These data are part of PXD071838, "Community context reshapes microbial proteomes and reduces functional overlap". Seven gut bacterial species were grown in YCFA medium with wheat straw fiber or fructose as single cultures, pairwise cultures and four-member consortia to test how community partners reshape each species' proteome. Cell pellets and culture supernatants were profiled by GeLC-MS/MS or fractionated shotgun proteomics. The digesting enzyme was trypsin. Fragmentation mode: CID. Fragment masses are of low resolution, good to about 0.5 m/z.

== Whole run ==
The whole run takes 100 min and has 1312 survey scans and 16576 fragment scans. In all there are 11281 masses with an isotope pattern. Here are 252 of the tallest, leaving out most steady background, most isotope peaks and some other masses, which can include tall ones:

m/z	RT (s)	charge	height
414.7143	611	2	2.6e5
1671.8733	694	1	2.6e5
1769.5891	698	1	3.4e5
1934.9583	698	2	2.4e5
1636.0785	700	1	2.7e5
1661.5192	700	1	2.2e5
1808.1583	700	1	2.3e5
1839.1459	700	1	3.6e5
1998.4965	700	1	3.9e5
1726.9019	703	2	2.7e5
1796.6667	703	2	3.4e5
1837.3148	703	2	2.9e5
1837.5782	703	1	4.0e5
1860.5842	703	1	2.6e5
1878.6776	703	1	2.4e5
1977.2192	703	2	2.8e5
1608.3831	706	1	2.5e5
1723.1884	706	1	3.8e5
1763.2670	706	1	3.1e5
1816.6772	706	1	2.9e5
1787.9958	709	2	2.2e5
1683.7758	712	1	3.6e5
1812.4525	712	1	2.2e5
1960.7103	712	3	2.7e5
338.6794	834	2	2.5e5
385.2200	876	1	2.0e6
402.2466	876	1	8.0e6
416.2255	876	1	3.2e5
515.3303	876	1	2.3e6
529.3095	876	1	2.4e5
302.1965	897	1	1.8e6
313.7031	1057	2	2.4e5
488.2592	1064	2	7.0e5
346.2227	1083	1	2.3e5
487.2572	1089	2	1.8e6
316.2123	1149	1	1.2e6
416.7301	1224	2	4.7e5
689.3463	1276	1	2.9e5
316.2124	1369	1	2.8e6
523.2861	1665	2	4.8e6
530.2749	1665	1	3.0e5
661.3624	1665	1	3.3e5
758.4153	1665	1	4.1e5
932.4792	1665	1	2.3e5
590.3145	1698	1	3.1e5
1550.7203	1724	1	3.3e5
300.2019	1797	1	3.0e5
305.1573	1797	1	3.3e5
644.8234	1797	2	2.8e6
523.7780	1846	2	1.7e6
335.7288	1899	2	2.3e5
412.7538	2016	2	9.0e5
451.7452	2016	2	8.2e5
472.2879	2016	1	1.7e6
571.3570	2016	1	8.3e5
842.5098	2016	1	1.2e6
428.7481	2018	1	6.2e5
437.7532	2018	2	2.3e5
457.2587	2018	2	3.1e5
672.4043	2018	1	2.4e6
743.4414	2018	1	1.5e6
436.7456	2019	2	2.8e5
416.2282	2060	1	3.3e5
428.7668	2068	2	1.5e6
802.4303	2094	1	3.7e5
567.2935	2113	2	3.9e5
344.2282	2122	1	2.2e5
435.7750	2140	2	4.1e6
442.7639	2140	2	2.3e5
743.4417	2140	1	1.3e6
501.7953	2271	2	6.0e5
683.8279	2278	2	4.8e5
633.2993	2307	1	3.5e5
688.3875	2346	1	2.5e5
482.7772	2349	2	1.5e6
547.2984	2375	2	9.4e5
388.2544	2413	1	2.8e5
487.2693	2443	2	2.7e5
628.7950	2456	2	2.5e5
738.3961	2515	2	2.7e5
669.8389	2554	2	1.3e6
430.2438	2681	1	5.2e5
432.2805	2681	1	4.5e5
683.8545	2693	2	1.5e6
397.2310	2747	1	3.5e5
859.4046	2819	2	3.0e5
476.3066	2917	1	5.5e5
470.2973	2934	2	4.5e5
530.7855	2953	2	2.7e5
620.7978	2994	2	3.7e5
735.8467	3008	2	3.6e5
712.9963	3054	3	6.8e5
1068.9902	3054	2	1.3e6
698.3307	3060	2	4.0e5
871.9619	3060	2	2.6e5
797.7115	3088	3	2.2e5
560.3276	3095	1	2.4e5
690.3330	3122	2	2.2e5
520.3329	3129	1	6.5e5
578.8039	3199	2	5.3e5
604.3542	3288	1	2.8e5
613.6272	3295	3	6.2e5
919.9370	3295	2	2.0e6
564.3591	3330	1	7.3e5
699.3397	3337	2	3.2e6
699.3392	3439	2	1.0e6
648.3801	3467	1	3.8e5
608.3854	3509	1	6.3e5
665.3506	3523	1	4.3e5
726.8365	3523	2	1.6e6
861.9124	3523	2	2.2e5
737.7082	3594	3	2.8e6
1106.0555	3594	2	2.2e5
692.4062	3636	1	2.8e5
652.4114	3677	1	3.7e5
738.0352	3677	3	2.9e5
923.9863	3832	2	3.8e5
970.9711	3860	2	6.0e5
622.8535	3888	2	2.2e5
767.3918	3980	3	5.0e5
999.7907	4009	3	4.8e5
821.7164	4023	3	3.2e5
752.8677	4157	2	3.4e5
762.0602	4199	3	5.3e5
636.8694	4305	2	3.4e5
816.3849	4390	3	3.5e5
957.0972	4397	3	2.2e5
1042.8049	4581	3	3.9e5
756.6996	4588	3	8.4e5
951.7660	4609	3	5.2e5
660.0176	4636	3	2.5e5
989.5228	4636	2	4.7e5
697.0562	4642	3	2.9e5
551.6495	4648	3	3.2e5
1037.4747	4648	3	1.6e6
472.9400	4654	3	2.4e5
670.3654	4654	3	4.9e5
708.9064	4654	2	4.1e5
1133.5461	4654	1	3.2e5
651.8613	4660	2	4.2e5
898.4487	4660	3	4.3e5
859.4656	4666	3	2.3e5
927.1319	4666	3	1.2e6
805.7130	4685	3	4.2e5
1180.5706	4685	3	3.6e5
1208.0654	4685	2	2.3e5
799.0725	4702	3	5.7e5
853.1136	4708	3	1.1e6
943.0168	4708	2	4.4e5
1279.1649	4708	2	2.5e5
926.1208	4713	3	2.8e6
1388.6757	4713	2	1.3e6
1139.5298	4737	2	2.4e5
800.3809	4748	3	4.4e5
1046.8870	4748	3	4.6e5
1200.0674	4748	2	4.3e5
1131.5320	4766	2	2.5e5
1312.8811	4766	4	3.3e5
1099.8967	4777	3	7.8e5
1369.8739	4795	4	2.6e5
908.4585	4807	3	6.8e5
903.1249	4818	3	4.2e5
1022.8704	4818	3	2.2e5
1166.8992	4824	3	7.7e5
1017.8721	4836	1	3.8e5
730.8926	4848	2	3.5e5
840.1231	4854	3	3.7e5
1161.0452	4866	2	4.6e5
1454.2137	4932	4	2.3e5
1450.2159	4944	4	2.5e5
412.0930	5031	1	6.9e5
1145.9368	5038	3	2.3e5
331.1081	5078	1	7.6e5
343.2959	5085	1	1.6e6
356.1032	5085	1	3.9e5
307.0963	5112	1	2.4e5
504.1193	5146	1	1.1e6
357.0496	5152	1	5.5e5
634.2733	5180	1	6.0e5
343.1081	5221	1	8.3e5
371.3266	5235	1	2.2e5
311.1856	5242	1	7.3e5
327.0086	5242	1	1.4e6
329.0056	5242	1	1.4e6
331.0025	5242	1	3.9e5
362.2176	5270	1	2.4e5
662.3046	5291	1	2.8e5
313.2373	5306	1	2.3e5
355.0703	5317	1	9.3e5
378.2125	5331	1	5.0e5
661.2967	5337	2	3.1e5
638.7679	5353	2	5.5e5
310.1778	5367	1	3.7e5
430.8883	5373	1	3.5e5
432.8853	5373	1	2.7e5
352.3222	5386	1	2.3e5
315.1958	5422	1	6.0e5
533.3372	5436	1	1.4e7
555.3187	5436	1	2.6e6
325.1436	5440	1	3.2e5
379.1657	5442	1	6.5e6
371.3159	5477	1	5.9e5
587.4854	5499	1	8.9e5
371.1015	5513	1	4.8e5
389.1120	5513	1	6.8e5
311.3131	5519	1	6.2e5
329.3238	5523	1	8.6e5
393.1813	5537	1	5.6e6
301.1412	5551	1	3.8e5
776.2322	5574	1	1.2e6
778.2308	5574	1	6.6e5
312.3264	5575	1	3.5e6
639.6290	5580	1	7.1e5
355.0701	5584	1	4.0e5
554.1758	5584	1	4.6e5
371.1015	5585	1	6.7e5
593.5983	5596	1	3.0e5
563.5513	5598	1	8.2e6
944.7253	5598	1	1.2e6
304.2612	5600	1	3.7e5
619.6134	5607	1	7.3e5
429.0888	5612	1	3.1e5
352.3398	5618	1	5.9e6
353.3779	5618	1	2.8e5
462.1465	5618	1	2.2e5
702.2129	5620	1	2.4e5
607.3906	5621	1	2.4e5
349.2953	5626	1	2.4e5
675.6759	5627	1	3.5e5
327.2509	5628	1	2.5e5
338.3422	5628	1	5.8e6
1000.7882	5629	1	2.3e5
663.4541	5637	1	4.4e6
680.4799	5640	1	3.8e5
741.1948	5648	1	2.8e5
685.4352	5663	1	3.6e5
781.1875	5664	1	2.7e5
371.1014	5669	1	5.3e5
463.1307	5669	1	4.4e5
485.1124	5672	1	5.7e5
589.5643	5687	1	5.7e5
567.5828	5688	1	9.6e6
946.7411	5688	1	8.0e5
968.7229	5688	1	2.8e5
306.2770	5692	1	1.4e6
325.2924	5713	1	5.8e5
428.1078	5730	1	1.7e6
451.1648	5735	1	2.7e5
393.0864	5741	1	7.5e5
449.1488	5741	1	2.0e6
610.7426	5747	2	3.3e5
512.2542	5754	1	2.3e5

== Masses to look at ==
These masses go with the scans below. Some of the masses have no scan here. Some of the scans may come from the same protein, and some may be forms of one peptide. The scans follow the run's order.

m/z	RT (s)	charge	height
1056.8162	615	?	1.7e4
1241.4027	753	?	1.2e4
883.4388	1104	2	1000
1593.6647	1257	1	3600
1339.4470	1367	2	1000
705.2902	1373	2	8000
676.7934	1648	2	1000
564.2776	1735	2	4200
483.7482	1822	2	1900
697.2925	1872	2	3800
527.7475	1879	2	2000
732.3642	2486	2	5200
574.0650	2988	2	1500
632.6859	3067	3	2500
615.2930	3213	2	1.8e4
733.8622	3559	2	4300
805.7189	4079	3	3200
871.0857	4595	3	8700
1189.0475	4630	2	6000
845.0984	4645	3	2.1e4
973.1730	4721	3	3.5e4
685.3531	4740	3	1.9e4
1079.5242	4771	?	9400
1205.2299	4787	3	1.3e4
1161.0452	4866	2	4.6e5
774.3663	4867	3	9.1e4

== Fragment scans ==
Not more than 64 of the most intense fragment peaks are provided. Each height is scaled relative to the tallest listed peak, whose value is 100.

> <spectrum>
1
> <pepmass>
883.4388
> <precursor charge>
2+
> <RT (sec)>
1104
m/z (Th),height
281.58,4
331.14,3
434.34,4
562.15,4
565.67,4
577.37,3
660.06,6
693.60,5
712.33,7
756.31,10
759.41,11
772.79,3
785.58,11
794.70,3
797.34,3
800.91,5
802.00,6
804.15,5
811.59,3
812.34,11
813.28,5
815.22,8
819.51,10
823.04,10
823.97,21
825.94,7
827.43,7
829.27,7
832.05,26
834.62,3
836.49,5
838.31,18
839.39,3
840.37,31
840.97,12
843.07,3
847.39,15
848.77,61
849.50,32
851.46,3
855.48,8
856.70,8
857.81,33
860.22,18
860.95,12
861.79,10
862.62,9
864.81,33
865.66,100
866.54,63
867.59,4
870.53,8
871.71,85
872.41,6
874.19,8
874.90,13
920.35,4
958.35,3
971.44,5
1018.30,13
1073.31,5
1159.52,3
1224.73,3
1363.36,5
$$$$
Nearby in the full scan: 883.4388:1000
Fragment matches: nothing assigned
Rank 1: no peptide assigned

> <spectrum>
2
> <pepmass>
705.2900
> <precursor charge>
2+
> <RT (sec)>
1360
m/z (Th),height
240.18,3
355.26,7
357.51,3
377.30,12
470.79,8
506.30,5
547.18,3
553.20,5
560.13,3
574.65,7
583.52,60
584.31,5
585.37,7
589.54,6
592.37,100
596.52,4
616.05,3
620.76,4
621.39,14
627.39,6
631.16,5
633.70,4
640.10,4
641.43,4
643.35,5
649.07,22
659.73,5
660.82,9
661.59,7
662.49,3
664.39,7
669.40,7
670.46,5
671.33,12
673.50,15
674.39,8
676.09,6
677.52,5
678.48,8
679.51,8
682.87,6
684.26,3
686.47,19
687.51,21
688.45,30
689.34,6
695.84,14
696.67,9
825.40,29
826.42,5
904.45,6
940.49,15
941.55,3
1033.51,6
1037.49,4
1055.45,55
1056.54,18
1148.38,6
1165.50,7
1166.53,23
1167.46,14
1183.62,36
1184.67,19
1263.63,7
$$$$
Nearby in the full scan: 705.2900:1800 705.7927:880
Fragment matches: 355.26 -> b3, 377.30 -> y3, 470.79 -> y8++, 506.30 -> y4, 583.52 -> y10-H2O++, 585.37 -> b5, 592.37 -> y10++, 621.39 -> y5, 649.07 -> y11++, 825.40 -> y7, 826.42 -> y7 M+1, 904.45 -> b8, 940.49 -> y8, 941.55 -> y8 M+1, 1033.51 -> b9, 1037.49 -> y9-H2O, 1055.45 -> y9, 1056.54 -> y9 M+1, 1165.50 -> y10-H2O, 1166.53 -> y10-NH3, 1167.46 -> y10-NH3 M+1, 1183.62 -> y10, 1184.67 -> y10 M+1, 1263.63 -> b11
Rank 1: IIQDDGM[+15.9949]DEDDK
Match confidence: almost certain, 99%
Protein: Uncharacterized membrane protein YesL (SAMN02745229_02819, A0A1M5ZY00, Butyrivibrio fibrisolvens)

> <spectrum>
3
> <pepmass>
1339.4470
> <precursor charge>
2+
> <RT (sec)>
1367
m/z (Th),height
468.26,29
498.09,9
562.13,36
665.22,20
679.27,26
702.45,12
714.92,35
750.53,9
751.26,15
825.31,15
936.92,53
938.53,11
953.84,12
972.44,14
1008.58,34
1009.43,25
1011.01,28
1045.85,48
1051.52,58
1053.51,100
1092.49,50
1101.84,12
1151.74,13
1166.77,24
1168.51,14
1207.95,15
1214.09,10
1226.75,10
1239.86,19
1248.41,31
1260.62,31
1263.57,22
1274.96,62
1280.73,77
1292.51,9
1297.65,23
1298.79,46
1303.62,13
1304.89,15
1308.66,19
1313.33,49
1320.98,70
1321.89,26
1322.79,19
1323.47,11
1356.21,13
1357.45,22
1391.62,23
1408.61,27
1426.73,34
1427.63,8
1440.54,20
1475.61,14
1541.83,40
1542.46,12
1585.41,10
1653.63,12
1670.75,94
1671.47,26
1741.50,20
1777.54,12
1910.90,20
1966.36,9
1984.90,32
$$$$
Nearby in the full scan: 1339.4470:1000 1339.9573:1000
Fragment matches: 750.53 -> b7, 938.53 -> y9, 1008.58 -> b9, 1009.43 -> b9 M+1, 1053.51 -> y10, 1151.74 -> y11-NH3, 1168.51 -> y11, 1297.65 -> y12, 1408.61 -> y13-H2O, 1426.73 -> y13, 1427.63 -> y13 M+1, 1541.83 -> y14, 1670.75 -> y15, 1910.90 -> y17-H2O, 1984.90 -> b17
Rank 1: SSDEDTDEEEDEEDDEDNDSSGSK
Match confidence: highly likely, 90%
Protein: Ca-activated chloride channel family protein (SAMN02745229_00911, A0A1M5W652, Butyrivibrio fibrisolvens)

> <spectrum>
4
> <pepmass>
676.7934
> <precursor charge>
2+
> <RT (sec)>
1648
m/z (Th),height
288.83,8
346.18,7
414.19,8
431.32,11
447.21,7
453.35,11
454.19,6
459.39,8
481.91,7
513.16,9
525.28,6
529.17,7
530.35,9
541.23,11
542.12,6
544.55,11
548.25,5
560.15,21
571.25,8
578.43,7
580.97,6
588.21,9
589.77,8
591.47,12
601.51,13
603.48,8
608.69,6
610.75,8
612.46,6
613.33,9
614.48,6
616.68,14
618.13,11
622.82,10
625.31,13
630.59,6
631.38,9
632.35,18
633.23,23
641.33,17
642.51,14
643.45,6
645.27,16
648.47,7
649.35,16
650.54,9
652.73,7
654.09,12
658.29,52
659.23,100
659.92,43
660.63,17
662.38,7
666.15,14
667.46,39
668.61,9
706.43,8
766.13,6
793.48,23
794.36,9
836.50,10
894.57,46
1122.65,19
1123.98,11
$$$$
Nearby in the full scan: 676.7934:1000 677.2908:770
Fragment matches: 346.18 -> b3, 431.32 -> a4, 459.39 -> b4, 560.15 -> b5, 591.47 -> y5, 667.46 -> parent-H2O++, 706.43 -> y6, 793.48 -> y7, 794.36 -> y7 M+1, 894.57 -> y8, 1122.65 -> y10
Rank 1: TEDITSDADETR
Match confidence: almost certain, 99%
Protein: Zinc-ribbon domain-containing protein (SAMN02745229_03297, A0A1M6C7E3, Butyrivibrio fibrisolvens)

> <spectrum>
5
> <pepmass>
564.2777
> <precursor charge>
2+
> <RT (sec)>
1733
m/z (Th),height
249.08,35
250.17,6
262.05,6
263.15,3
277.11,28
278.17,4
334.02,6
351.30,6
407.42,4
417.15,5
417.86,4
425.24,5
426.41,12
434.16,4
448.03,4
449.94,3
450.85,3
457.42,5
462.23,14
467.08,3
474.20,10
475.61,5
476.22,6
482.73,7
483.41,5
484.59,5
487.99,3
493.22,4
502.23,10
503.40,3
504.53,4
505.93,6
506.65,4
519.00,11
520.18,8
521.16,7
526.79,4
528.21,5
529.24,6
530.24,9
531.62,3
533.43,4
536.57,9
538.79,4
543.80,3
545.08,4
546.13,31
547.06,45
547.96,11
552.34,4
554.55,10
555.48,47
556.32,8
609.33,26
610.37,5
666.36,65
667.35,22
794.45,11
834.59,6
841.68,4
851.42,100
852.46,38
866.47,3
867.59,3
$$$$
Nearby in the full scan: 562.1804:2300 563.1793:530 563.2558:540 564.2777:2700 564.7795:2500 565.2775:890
Fragment matches: 249.08 -> a2, 277.11 -> b2, 425.24 -> y3, 426.41 -> y8++, 462.23 -> b4, 502.23 -> b5-NH3, 503.40 -> b5-NH3 M+1, 555.48 -> parent-H2O++, 609.33 -> y5, 610.37 -> y5 M+1, 666.36 -> y6, 667.35 -> y6 M+1, 794.45 -> y7, 851.42 -> y8, 852.46 -> y8 M+1, 866.47 -> b8
Rank 1: YLGQGPSYSR
Match confidence: almost certain, 99%
Protein: Polysaccharide biosynthesis C-terminal domain-containing protein (SAMN02745229_00048, A0A1M5PNY8, Butyrivibrio fibrisolvens)

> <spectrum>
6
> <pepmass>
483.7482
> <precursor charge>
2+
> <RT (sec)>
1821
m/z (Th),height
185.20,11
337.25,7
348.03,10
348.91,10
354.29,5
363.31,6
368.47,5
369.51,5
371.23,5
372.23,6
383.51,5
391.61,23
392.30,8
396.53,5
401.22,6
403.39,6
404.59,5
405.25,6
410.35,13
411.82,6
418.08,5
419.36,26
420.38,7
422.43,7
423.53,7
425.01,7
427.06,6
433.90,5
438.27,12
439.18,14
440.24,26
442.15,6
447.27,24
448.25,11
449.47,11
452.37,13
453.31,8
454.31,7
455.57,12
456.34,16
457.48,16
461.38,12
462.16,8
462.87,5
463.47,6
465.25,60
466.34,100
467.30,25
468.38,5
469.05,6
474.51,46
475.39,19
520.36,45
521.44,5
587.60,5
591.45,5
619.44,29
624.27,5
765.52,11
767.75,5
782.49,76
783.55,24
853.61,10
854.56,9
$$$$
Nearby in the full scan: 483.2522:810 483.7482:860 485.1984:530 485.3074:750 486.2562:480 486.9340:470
Fragment matches: 185.20 -> b2, 401.22 -> y3-H2O, 419.36 -> y3, 420.38 -> y3 M+1, 447.27 -> b4, 474.51 -> parent-H2O++, 520.36 -> y4, 521.44 -> y4 M+1, 619.44 -> y5, 782.49 -> y6, 783.55 -> y6 M+1, 853.61 -> y7
Rank 1: IAYVTEDR
Match confidence: more likely than not, 80%
Alternatives: LAYVTEDR (less likely, 20%)
Leucine and isoleucine cannot be told apart here.
Protein: Putative multiple sugar transport system ATP-binding protein (SAMN02745229_00830, A0A1M5V1Z8, Butyrivibrio fibrisolvens)

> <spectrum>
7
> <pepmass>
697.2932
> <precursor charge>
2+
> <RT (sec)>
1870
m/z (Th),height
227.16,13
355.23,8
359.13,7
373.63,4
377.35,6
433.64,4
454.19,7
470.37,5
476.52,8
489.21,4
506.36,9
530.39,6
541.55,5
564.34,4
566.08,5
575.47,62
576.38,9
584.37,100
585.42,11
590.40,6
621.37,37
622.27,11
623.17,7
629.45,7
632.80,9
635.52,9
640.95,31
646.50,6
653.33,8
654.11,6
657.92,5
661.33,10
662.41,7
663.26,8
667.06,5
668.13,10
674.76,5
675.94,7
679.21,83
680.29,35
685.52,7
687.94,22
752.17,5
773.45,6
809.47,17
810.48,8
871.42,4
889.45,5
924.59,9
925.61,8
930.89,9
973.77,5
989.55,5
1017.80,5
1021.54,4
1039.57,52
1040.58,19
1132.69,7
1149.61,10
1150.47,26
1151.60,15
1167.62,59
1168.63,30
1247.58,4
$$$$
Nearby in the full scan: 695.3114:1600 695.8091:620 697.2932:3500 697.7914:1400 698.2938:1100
Relative to scan 2, this peptide measures about 15.99 Da lighter. Shared peaks include that scan's b3, y3, y4 and y5. Moved by the same mass: scan 2's b11 to 1247.58, y7 to 809.47, y8 to 924.59, y9 to 1039.57, y10 to 1167.62.
Fragment matches: 227.16 -> b2, 355.23 -> b3, 377.35 -> y3, 470.37 -> b4, 506.36 -> y4, 575.47 -> y10-H2O++, 584.37 -> y10++, 621.37 -> y5, 622.27 -> y5 M+1, 640.95 -> y11++, 773.45 -> b7, 809.47 -> y7, 810.48 -> y7 M+1, 871.42 -> b8-NH3, 924.59 -> y8, 989.55 -> a9, 1021.54 -> y9-H2O, 1039.57 -> y9, 1040.58 -> y9 M+1, 1132.69 -> b10, 1149.61 -> y10-H2O, 1150.47 -> y10-NH3, 1151.60 -> y10-NH3 M+1, 1167.62 -> y10, 1168.63 -> y10 M+1, 1247.58 -> b11
Rank 1: IIQDDGMDEDDK
Match confidence: almost certain, 99%
Protein: Uncharacterized membrane protein YesL (SAMN02745229_02819, A0A1M5ZY00, Butyrivibrio fibrisolvens)

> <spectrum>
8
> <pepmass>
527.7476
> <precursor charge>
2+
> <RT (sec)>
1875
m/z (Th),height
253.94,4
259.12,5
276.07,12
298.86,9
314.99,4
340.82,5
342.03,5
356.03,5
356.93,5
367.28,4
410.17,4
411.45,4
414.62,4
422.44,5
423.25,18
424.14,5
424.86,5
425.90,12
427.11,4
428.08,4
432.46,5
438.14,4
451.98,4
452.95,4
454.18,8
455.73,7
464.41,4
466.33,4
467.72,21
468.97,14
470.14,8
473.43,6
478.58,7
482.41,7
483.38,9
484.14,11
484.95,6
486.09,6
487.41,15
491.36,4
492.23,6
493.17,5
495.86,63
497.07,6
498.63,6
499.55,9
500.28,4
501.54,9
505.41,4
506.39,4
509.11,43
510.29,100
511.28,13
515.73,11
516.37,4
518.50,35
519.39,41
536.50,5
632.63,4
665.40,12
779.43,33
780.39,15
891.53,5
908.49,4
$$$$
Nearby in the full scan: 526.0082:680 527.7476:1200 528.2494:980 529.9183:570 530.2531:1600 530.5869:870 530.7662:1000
Fragment matches: 276.07 -> b2 or y2, 423.25 -> y3, 424.14 -> y3 M+1, 518.50 -> parent-H2O++, 665.40 -> y5, 779.43 -> y6, 780.39 -> y6 M+1, 908.49 -> b7
Rank 1: M[+15.9949]QNELFEK
Match confidence: almost certain, 99%
Protein: Multidrug export protein MepA (SAMN02745229_02121, A0A1M5ZCI5, Butyrivibrio fibrisolvens)

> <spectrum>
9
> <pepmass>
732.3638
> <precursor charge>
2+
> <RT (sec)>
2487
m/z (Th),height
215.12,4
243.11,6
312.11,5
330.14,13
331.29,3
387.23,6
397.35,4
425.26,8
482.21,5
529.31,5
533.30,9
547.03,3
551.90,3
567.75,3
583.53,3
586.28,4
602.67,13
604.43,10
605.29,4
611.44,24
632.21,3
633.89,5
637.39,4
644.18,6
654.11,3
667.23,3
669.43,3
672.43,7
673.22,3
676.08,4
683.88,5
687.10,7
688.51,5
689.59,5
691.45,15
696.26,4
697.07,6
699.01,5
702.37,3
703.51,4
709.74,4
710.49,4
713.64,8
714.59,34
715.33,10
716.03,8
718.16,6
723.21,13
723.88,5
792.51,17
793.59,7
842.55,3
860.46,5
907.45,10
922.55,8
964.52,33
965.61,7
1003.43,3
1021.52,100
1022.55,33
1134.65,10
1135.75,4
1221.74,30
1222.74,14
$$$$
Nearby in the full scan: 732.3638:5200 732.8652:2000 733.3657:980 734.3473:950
Fragment matches: 215.12 -> a2, 243.11 -> b2, 330.14 -> b3, 331.29 -> y3, 425.26 -> b4-H2O, 529.31 -> a6, 533.30 -> y5, 604.43 -> y6, 605.29 -> y6 M+1, 611.44 -> y13++, 672.43 -> b7, 676.08 -> y14++, 691.45 -> y7, 723.21 -> parent-H2O++, 792.51 -> y8, 793.59 -> y8 M+1, 842.55 -> b9-H2O, 860.46 -> b9, 907.45 -> y9, 964.52 -> y10, 965.61 -> y10 M+1, 1021.52 -> y11, 1022.55 -> y11 M+1, 1134.65 -> y12, 1135.75 -> y12 M+1, 1221.74 -> y13, 1222.74 -> y13 M+1
Rank 1: IESIGGDTSASDALK
Match confidence: almost certain, 99%
Protein: Raffinose/stachyose/melibiose transport system substrate-binding protein (SAMN02745229_01877, A0A1M5Z072, Butyrivibrio fibrisolvens)

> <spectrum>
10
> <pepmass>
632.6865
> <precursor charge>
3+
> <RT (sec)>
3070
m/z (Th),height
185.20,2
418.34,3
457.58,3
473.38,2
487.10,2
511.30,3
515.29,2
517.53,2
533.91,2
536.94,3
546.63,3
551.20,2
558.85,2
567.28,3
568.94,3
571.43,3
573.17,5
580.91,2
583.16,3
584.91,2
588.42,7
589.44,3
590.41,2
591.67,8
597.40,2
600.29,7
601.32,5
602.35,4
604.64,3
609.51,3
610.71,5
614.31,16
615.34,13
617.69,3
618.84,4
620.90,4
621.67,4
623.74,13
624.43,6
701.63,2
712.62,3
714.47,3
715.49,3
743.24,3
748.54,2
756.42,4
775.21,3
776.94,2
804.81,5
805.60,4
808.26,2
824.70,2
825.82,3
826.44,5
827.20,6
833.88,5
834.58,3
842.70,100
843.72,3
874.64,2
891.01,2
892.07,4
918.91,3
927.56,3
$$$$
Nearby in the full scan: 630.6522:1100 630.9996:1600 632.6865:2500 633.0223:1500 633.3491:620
Fragment matches: 185.20 -> a2, 473.38 -> y5, 591.67 -> b11++, 609.51 -> b6, 714.47 -> y7, 842.70 -> y16++
Rank 1: LVNGKPEVDTQ[+0.9840]LQALAAK
Match confidence: less likely, 25%
Alternatives: LVNGKPEVDTQLQ[+0.9840]ALAAK (less likely, 15%); LVN[+0.9840]GKPEVDTQLQALAAK (less likely, 5%)
These differ only in where the modification sits.
Protein: Raffinose/stachyose/melibiose transport system substrate-binding protein (SAMN02745229_01877, A0A1M5Z072, Butyrivibrio fibrisolvens), if the peptide is right

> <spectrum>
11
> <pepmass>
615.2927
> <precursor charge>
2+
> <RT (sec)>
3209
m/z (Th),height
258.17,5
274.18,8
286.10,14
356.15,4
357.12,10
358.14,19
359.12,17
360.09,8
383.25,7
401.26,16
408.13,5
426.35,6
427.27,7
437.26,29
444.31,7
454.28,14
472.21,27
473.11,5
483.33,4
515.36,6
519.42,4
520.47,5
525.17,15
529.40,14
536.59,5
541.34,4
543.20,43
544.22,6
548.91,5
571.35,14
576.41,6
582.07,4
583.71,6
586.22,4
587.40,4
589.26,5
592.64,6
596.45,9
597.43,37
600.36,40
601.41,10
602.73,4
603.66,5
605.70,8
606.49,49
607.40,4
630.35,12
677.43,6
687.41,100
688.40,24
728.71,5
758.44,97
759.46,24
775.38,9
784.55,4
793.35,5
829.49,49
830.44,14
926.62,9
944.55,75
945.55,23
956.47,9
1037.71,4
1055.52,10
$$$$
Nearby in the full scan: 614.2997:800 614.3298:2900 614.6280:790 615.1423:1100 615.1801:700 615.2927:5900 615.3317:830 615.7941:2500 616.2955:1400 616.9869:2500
Fragment matches: nothing assigned
Rank 1: unidentified

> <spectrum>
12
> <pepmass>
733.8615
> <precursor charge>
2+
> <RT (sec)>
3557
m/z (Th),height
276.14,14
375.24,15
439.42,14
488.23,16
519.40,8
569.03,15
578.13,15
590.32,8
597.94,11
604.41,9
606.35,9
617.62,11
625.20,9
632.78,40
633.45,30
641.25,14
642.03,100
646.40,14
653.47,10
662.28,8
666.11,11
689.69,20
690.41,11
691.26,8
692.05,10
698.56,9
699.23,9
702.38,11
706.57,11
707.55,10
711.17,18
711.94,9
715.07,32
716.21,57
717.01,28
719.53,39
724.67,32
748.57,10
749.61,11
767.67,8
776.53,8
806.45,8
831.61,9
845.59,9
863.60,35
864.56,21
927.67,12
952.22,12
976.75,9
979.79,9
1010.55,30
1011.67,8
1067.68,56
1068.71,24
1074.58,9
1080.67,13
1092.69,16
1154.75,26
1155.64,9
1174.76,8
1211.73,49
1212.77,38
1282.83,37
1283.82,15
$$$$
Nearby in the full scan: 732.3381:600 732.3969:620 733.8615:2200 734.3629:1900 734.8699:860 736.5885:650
Fragment matches: 375.24 -> y3, 439.42 -> b6-H2O, 578.13 -> y10++, 604.41 -> b7, 617.62 -> y5, 642.03 -> y12++, 698.56 -> y13++, 719.53 -> b8, 724.67 -> parent-H2O++, 748.57 -> y6, 845.59 -> y7-H2O, 863.60 -> y7, 864.56 -> y7 M+1, 1010.55 -> y8, 1011.67 -> y8 M+1, 1067.68 -> y9, 1068.71 -> y9 M+1, 1074.58 -> b11-H2O, 1092.69 -> b11, 1154.75 -> y10, 1155.64 -> y10 M+1, 1211.73 -> y11, 1212.77 -> y11 M+1, 1282.83 -> y12, 1283.82 -> y12 M+1
Rank 1: ALAGSGFDMEIVEK
Match confidence: almost certain, 99%
Protein: 4-hydroxy-tetrahydrodipicolinate reductase (dapB, A0A1M6AVM0, Butyrivibrio fibrisolvens)

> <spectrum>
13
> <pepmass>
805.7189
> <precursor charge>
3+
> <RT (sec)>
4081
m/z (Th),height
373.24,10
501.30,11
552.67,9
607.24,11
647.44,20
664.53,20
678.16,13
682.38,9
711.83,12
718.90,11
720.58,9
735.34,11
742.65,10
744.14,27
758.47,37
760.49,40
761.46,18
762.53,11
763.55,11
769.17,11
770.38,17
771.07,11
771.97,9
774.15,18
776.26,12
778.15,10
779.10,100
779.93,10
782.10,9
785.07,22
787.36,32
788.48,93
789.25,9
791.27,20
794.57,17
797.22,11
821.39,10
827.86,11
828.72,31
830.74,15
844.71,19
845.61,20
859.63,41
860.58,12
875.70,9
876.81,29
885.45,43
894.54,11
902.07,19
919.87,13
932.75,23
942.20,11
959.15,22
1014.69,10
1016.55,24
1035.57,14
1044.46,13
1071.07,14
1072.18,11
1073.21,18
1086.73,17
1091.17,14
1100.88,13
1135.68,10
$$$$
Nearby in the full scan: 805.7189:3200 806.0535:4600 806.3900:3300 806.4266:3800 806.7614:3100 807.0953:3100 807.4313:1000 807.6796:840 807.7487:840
Fragment matches: 647.44 -> b6, 664.53 -> y7, 760.49 -> b7, 761.46 -> b7 M+1, 763.55 -> y8, 779.10 -> y15++, 828.72 -> y16++, 859.63 -> b8, 860.58 -> b8 M+1, 1035.57 -> b19++, 1071.07 -> b20++
Rank 1: YSDPALLVDGTYDNQVGNFAAGK
Match confidence: highly likely, 90%
Protein: Raffinose/stachyose/melibiose transport system substrate-binding protein (SAMN02745229_01877, A0A1M5Z072, Butyrivibrio fibrisolvens)

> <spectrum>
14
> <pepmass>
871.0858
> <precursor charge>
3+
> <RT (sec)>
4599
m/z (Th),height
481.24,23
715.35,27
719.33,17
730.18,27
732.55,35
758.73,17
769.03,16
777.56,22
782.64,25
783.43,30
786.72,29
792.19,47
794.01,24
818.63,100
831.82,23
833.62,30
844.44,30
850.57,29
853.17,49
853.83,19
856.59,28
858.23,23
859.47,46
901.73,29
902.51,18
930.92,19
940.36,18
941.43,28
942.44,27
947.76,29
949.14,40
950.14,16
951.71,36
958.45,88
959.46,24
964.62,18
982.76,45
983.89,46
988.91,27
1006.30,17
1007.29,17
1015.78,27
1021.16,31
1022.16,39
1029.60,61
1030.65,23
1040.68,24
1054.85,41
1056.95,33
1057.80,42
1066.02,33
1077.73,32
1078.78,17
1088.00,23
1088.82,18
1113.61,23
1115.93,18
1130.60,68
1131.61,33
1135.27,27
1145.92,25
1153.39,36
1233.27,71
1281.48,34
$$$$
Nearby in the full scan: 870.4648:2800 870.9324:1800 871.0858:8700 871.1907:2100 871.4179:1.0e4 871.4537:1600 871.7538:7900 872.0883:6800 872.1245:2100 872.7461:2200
Fragment matches: 481.24 -> b4, 715.35 -> y6, 730.18 -> y14++, 732.55 -> b14-H2O++, 786.72 -> y15++, 792.19 -> b15++, 818.63 -> b16-H2O++, 844.44 -> y7, 941.43 -> y8-NH3, 949.14 -> b18++, 951.71 -> y18++, 958.45 -> y8, 959.46 -> y8 M+1, 1006.30 -> b19++, 1015.78 -> y19++, 1029.60 -> y9, 1030.65 -> y9 M+1, 1040.68 -> b9, 1066.02 -> y20++, 1088.00 -> b20++, 1113.61 -> y10-NH3, 1115.93 -> y21++, 1130.60 -> y10, 1131.61 -> y10 M+1, 1233.27 -> b23++, 1281.48 -> b12
Rank 1: YAFVTQGSWIGASLTANENYSGFK
Match confidence: almost certain, 99%
Protein: Raffinose/stachyose/melibiose transport system substrate-binding protein (SAMN02745229_01877, A0A1M5Z072, Butyrivibrio fibrisolvens)

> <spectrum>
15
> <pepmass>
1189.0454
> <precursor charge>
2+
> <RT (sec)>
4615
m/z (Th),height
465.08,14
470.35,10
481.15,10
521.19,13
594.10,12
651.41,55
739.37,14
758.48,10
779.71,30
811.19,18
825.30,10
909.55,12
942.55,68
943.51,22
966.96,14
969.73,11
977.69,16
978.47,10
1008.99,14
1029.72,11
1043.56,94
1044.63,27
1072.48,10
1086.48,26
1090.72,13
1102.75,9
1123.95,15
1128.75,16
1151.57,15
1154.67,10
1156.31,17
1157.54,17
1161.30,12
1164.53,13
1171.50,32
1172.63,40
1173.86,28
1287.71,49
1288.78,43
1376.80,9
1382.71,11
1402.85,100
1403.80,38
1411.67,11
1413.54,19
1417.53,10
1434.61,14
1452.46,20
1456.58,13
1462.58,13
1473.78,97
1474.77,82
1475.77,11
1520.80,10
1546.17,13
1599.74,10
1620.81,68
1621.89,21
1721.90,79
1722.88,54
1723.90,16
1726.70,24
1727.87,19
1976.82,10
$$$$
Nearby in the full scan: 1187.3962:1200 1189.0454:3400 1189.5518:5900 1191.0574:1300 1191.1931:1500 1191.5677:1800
Fragment matches: 470.35 -> y4-H2O, 651.41 -> y5, 739.37 -> b6-H2O, 811.19 -> y13++, 942.55 -> y7, 943.51 -> y7 M+1, 977.69 -> y16-H2O++, 1043.56 -> y8, 1044.63 -> y8 M+1, 1072.48 -> b9-H2O, 1154.67 -> y9-H2O, 1172.63 -> y9, 1287.71 -> y10, 1288.78 -> y10 M+1, 1402.85 -> y11, 1403.80 -> y11 M+1, 1417.53 -> b12-H2O, 1473.78 -> y12, 1474.77 -> y12 M+1, 1620.81 -> y13, 1621.89 -> y13 M+1, 1721.90 -> y14, 1722.88 -> y14 M+1, 1726.70 -> b14, 1727.87 -> b14 M+1, 1976.82 -> b16
Rank 1: YELSYTFADDETYQYSLLR
Match confidence: almost certain, 99%
Protein: Respiratory-chain NADH dehydrogenase, subunit (SAMN02745229_01572, A0A1M5YLW1, Butyrivibrio fibrisolvens)

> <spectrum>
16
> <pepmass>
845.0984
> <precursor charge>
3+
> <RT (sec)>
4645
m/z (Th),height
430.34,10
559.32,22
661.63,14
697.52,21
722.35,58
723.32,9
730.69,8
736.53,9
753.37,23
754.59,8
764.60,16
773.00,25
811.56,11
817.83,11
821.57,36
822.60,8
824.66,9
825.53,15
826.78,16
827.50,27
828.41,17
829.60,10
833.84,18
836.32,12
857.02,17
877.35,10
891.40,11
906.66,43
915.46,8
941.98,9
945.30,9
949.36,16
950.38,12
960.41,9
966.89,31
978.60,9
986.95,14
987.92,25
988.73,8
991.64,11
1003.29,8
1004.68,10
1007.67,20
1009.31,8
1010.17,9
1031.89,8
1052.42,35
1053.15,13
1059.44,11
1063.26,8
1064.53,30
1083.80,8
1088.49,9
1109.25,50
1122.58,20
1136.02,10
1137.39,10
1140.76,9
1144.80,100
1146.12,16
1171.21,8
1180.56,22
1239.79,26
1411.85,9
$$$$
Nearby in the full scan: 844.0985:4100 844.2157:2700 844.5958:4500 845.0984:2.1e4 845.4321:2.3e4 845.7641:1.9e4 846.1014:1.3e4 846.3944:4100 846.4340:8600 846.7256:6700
Fragment matches: 430.34 -> y4, 559.32 -> y5, 697.52 -> y13++ or b15-H2O++, 722.35 -> y6, 723.32 -> y6 M+1, 736.53 -> b7-NH3, 753.37 -> b7, 821.57 -> y7, 822.60 -> y7 M+1, 833.84 -> y16++, 857.02 -> b18++, 891.40 -> y18++, 906.66 -> b19++, 987.92 -> b20++, 1004.68 -> y20++, 1007.67 -> y9, 1052.42 -> b21++, 1109.25 -> b22++, 1122.58 -> y10, 1140.76 -> b12, 1144.80 -> b23++, 1146.12 -> y23++, 1171.21 -> b24-H2O++, 1180.56 -> b24++, 1239.79 -> b13, 1411.85 -> b15
Rank 1: ELGIINIGGDGTVTADGEVYEIAAR
Match confidence: almost certain, 99%
Protein: 4-deoxy-L-threo-5-hexosulose-uronate ketol-isomerase (kduI, A0A1M5UUF8, Butyrivibrio fibrisolvens)

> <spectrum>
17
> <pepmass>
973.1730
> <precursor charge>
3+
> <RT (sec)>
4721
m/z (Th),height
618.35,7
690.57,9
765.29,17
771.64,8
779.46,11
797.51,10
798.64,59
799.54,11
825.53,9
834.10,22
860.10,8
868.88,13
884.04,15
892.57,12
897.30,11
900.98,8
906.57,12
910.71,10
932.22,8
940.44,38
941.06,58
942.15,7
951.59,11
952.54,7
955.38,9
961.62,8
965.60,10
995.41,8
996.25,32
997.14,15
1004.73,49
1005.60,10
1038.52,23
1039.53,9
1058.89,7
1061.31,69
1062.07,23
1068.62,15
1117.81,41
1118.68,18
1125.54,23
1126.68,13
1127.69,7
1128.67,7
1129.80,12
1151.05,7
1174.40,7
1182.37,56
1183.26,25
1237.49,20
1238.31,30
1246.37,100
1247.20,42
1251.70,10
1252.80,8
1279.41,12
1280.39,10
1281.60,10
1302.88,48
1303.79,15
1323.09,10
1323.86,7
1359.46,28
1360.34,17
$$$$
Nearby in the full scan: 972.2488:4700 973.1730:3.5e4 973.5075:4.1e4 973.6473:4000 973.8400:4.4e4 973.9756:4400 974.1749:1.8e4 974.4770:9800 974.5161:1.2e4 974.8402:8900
Fragment matches: 618.35 -> y6, 690.57 -> y13++, 765.29 -> y7, 779.46 -> b7-H2O, 797.51 -> b7, 798.64 -> y15++, 834.10 -> y16++, 892.57 -> b8-H2O, 910.71 -> b8, 940.44 -> y18++, 965.60 -> y9, 995.41 -> y19-H2O++, 1004.73 -> y19++, 1038.52 -> b9, 1039.53 -> b9 M+1, 1061.31 -> y20++, 1117.81 -> y21++, 1128.67 -> y10, 1151.05 -> b21++, 1182.37 -> y22++, 1246.37 -> y23++, 1251.70 -> b11, 1252.80 -> b11 M+1, 1279.41 -> b24++, 1302.88 -> y24++, 1359.46 -> y25++
Rank 1: TVLIQELIQNVASEHGGYSIFTGVGER
Match confidence: almost certain, 99%
Protein: ATP synthase subunit beta (atpD, A0A1M6DXH1, Butyrivibrio fibrisolvens)

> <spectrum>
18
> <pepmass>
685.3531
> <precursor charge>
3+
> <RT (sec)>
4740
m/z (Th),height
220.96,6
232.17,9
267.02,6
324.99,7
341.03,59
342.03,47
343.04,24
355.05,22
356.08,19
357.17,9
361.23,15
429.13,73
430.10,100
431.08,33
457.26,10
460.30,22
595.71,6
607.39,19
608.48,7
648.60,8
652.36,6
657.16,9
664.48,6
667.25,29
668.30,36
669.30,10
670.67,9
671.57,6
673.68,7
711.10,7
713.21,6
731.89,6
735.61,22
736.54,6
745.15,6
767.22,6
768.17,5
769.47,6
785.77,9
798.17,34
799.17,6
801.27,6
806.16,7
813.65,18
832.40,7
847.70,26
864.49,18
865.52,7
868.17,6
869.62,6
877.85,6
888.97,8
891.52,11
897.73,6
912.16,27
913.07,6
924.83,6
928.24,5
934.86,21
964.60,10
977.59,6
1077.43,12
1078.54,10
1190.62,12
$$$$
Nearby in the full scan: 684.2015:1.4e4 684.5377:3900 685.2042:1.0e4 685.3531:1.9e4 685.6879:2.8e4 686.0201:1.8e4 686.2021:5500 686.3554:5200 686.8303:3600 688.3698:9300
Fragment matches: 232.17 -> y2, 361.23 -> y3, 429.13 -> b4, 460.30 -> y4, 607.39 -> y5, 608.48 -> y5 M+1, 731.89 -> y13++, 735.61 -> y6, 798.17 -> b14++, 813.65 -> y14++, 847.70 -> b15++, 864.49 -> y7, 865.52 -> y7 M+1, 912.16 -> b16++, 934.86 -> y16++, 964.60 -> b9, 977.59 -> y8, 1190.62 -> b11
Rank 1: SVLEYGSDILIEQFVEGR
Match confidence: almost certain, 99%
Protein: D-alanine--D-alanine ligase (ddl, A0A1M5Z737, Butyrivibrio fibrisolvens)

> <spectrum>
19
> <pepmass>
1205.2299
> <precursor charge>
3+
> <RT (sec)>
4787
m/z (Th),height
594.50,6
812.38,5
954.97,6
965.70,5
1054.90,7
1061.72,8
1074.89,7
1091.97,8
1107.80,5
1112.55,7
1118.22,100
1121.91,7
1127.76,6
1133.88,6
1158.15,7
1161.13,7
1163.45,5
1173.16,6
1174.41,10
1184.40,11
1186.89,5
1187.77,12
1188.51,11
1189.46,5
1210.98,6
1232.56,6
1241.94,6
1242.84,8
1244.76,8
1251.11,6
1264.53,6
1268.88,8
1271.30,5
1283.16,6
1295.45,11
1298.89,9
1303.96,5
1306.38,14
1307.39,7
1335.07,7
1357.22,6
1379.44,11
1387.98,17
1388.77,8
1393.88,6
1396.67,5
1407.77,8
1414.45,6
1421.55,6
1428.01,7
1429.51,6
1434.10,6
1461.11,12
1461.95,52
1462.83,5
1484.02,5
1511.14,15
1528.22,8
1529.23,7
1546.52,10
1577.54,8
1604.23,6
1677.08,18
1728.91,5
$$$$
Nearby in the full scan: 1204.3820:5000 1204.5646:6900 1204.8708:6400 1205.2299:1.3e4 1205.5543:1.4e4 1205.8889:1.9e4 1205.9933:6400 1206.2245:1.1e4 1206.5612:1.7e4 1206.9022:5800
Fragment matches: 1118.22 -> y28+++, 1184.40 -> y20++, 1188.51 -> y10-H2O, 1189.46 -> y10-H2O M+1, 1306.38 -> y22++, 1387.98 -> y23++, 1461.11 -> y24++, 1511.14 -> y25++, 1546.52 -> y26++
Rank 1: VYPYAVFYENEMAELFDVNIEMIDVDYHGK
Match confidence: highly likely, 90%
Protein: Respiratory-chain NADH dehydrogenase, subunit (SAMN02745229_01572, A0A1M5YLW1, Butyrivibrio fibrisolvens)

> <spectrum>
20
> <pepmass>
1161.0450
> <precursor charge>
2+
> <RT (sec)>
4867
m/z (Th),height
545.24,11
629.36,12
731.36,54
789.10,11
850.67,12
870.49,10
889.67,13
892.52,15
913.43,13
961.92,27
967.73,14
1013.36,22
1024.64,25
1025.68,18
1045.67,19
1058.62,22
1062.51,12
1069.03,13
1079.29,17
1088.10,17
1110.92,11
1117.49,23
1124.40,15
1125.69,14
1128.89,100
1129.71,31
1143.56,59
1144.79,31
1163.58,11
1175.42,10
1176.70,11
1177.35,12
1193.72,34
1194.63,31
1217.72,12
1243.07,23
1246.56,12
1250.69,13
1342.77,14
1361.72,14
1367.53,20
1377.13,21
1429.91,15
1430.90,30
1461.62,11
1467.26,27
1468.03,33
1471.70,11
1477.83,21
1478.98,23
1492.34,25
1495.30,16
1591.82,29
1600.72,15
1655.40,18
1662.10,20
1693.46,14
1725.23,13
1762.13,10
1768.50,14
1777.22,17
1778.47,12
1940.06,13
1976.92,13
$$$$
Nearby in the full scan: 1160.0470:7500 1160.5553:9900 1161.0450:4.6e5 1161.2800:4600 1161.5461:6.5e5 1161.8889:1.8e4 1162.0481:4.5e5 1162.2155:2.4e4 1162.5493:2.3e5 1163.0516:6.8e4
Fragment matches: 545.24 -> y4, 731.36 -> y6, 892.52 -> b9, 1062.51 -> b11-H2O, 1128.89 -> y10, 1129.71 -> y10 M+1, 1193.72 -> b12, 1194.63 -> b12 M+1, 1250.69 -> b13, 1342.77 -> y12, 1361.72 -> b14-NH3, 1429.91 -> y13, 1477.83 -> b15, 1478.98 -> b15 M+1, 1662.10 -> b17, 1940.06 -> b19
Rank 1: GSLDESGFVSTIGQVIADYYAE
Match confidence: highly likely, 90%
Protein: Raffinose/stachyose/melibiose transport system substrate-binding protein (SAMN02745229_01877, A0A1M5Z072, Butyrivibrio fibrisolvens)

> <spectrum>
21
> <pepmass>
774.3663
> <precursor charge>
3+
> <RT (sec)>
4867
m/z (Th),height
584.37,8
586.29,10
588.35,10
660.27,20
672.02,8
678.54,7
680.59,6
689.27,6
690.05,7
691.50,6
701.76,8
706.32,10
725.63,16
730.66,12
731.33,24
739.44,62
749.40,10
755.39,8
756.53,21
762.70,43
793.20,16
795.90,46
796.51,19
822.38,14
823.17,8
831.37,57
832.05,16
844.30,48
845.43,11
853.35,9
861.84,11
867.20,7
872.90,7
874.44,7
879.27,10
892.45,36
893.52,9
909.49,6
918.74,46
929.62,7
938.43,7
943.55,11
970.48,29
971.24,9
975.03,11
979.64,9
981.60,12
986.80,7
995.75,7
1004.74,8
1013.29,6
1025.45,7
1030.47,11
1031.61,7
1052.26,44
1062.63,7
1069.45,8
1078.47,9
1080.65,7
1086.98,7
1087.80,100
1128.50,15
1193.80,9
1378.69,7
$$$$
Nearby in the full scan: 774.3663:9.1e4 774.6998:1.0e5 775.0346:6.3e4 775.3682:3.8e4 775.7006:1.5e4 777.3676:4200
The same neutral mass as scan 20, at another charge and at about the same time. Shared peaks include scan 20's b9, y6 and y10.
Fragment matches: 588.35 -> b12-H2O++, 660.27 -> y5, 690.05 -> b14++, 731.33 -> y6, 739.44 -> b15++, 795.90 -> b16++, 831.37 -> b17++, 844.30 -> y7, 845.43 -> y7 M+1, 874.44 -> b9-H2O, 892.45 -> b9, 893.52 -> b9 M+1, 943.55 -> y8, 970.48 -> b19++, 1052.26 -> b20++, 1080.65 -> b11, 1087.80 -> b21++, 1128.50 -> y10, 1378.69 -> b14
Rank 1: GSLDESGFVSTIGQVIADYYAE
Match confidence: highly likely, 90%
Protein: Raffinose/stachyose/melibiose transport system substrate-binding protein (SAMN02745229_01877, A0A1M5Z072, Butyrivibrio fibrisolvens)

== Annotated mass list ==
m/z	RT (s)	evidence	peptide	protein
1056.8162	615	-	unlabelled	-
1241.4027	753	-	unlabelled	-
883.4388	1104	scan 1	unlabelled	-
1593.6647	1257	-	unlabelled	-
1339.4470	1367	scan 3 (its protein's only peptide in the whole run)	SSDEDTDEEEDEEDDEDNDSSGSK	Ca-activated chloride channel family protein (A0A1M5W652) (rests on one peptide)
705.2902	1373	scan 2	IIQDDGM[+15.9949]DEDDK	Uncharacterized membrane protein YesL (A0A1M5ZY00)
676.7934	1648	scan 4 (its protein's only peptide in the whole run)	TEDITSDADETR	Zinc-ribbon domain-containing protein (A0A1M6C7E3) (rests on one peptide)
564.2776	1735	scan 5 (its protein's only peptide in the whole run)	YLGQGPSYSR	Polysaccharide biosynthesis C-terminal domain-containing protein (A0A1M5PNY8) (rests on one peptide)
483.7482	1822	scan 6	IAYVTEDR (I or L uncertain)	Putative multiple sugar transport system ATP-binding protein (A0A1M5V1Z8)
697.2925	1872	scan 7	IIQDDGMDEDDK	Uncharacterized membrane protein YesL (A0A1M5ZY00)
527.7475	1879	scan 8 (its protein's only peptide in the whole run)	M[+15.9949]QNELFEK	Multidrug export protein MepA (A0A1M5ZCI5) (rests on one peptide)
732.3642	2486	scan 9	IESIGGDTSASDALK	Raffinose/stachyose/melibiose transport system substrate-binding protein (A0A1M5Z072)
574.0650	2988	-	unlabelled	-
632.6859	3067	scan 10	LVNGKPEVDTQ[+0.9840]LQALAAK (only a guess)	Raffinose/stachyose/melibiose transport system substrate-binding protein (A0A1M5Z072), if the peptide is right
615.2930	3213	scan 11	unlabelled	-
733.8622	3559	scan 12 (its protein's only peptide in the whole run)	ALAGSGFDMEIVEK	dapB (rests on one peptide)
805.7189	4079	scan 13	YSDPALLVDGTYDNQVGNFAAGK	Raffinose/stachyose/melibiose transport system substrate-binding protein (A0A1M5Z072)
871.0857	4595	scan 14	YAFVTQGSWIGASLTANENYSGFK	Raffinose/stachyose/melibiose transport system substrate-binding protein (A0A1M5Z072)
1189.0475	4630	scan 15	YELSYTFADDETYQYSLLR	Respiratory-chain NADH dehydrogenase, subunit (A0A1M5YLW1)
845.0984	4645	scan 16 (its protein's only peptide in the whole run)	ELGIINIGGDGTVTADGEVYEIAAR	kduI (rests on one peptide)
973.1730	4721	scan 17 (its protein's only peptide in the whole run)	TVLIQELIQNVASEHGGYSIFTGVGER	atpD (rests on one peptide)
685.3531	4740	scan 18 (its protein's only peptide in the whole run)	SVLEYGSDILIEQFVEGR	ddl (rests on one peptide)
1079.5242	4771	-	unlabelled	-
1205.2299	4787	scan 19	VYPYAVFYENEMAELFDVNIEMIDVDYHGK	Respiratory-chain NADH dehydrogenase, subunit (A0A1M5YLW1)
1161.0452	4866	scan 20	GSLDESGFVSTIGQVIADYYAE	Raffinose/stachyose/melibiose transport system substrate-binding protein (A0A1M5Z072)
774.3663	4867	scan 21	GSLDESGFVSTIGQVIADYYAE	Raffinose/stachyose/melibiose transport system substrate-binding protein (A0A1M5Z072)

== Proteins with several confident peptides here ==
- Scans 9, 13, 14, 20 and 21: 4 peptides of Raffinose/stachyose/melibiose transport system substrate-binding protein (SAMN02745229_01877, A0A1M5Z072, Butyrivibrio fibrisolvens). These scans cover residues 79-93, 258-304 and 414-435 of its 435 residues. Scan 10 may belong here too.
- Scans 15 and 19: 2 peptides of Respiratory-chain NADH dehydrogenase, subunit (SAMN02745229_01572, A0A1M5YLW1, Butyrivibrio fibrisolvens). These scans cover residues 45-63 and 78-107 of its 190 residues.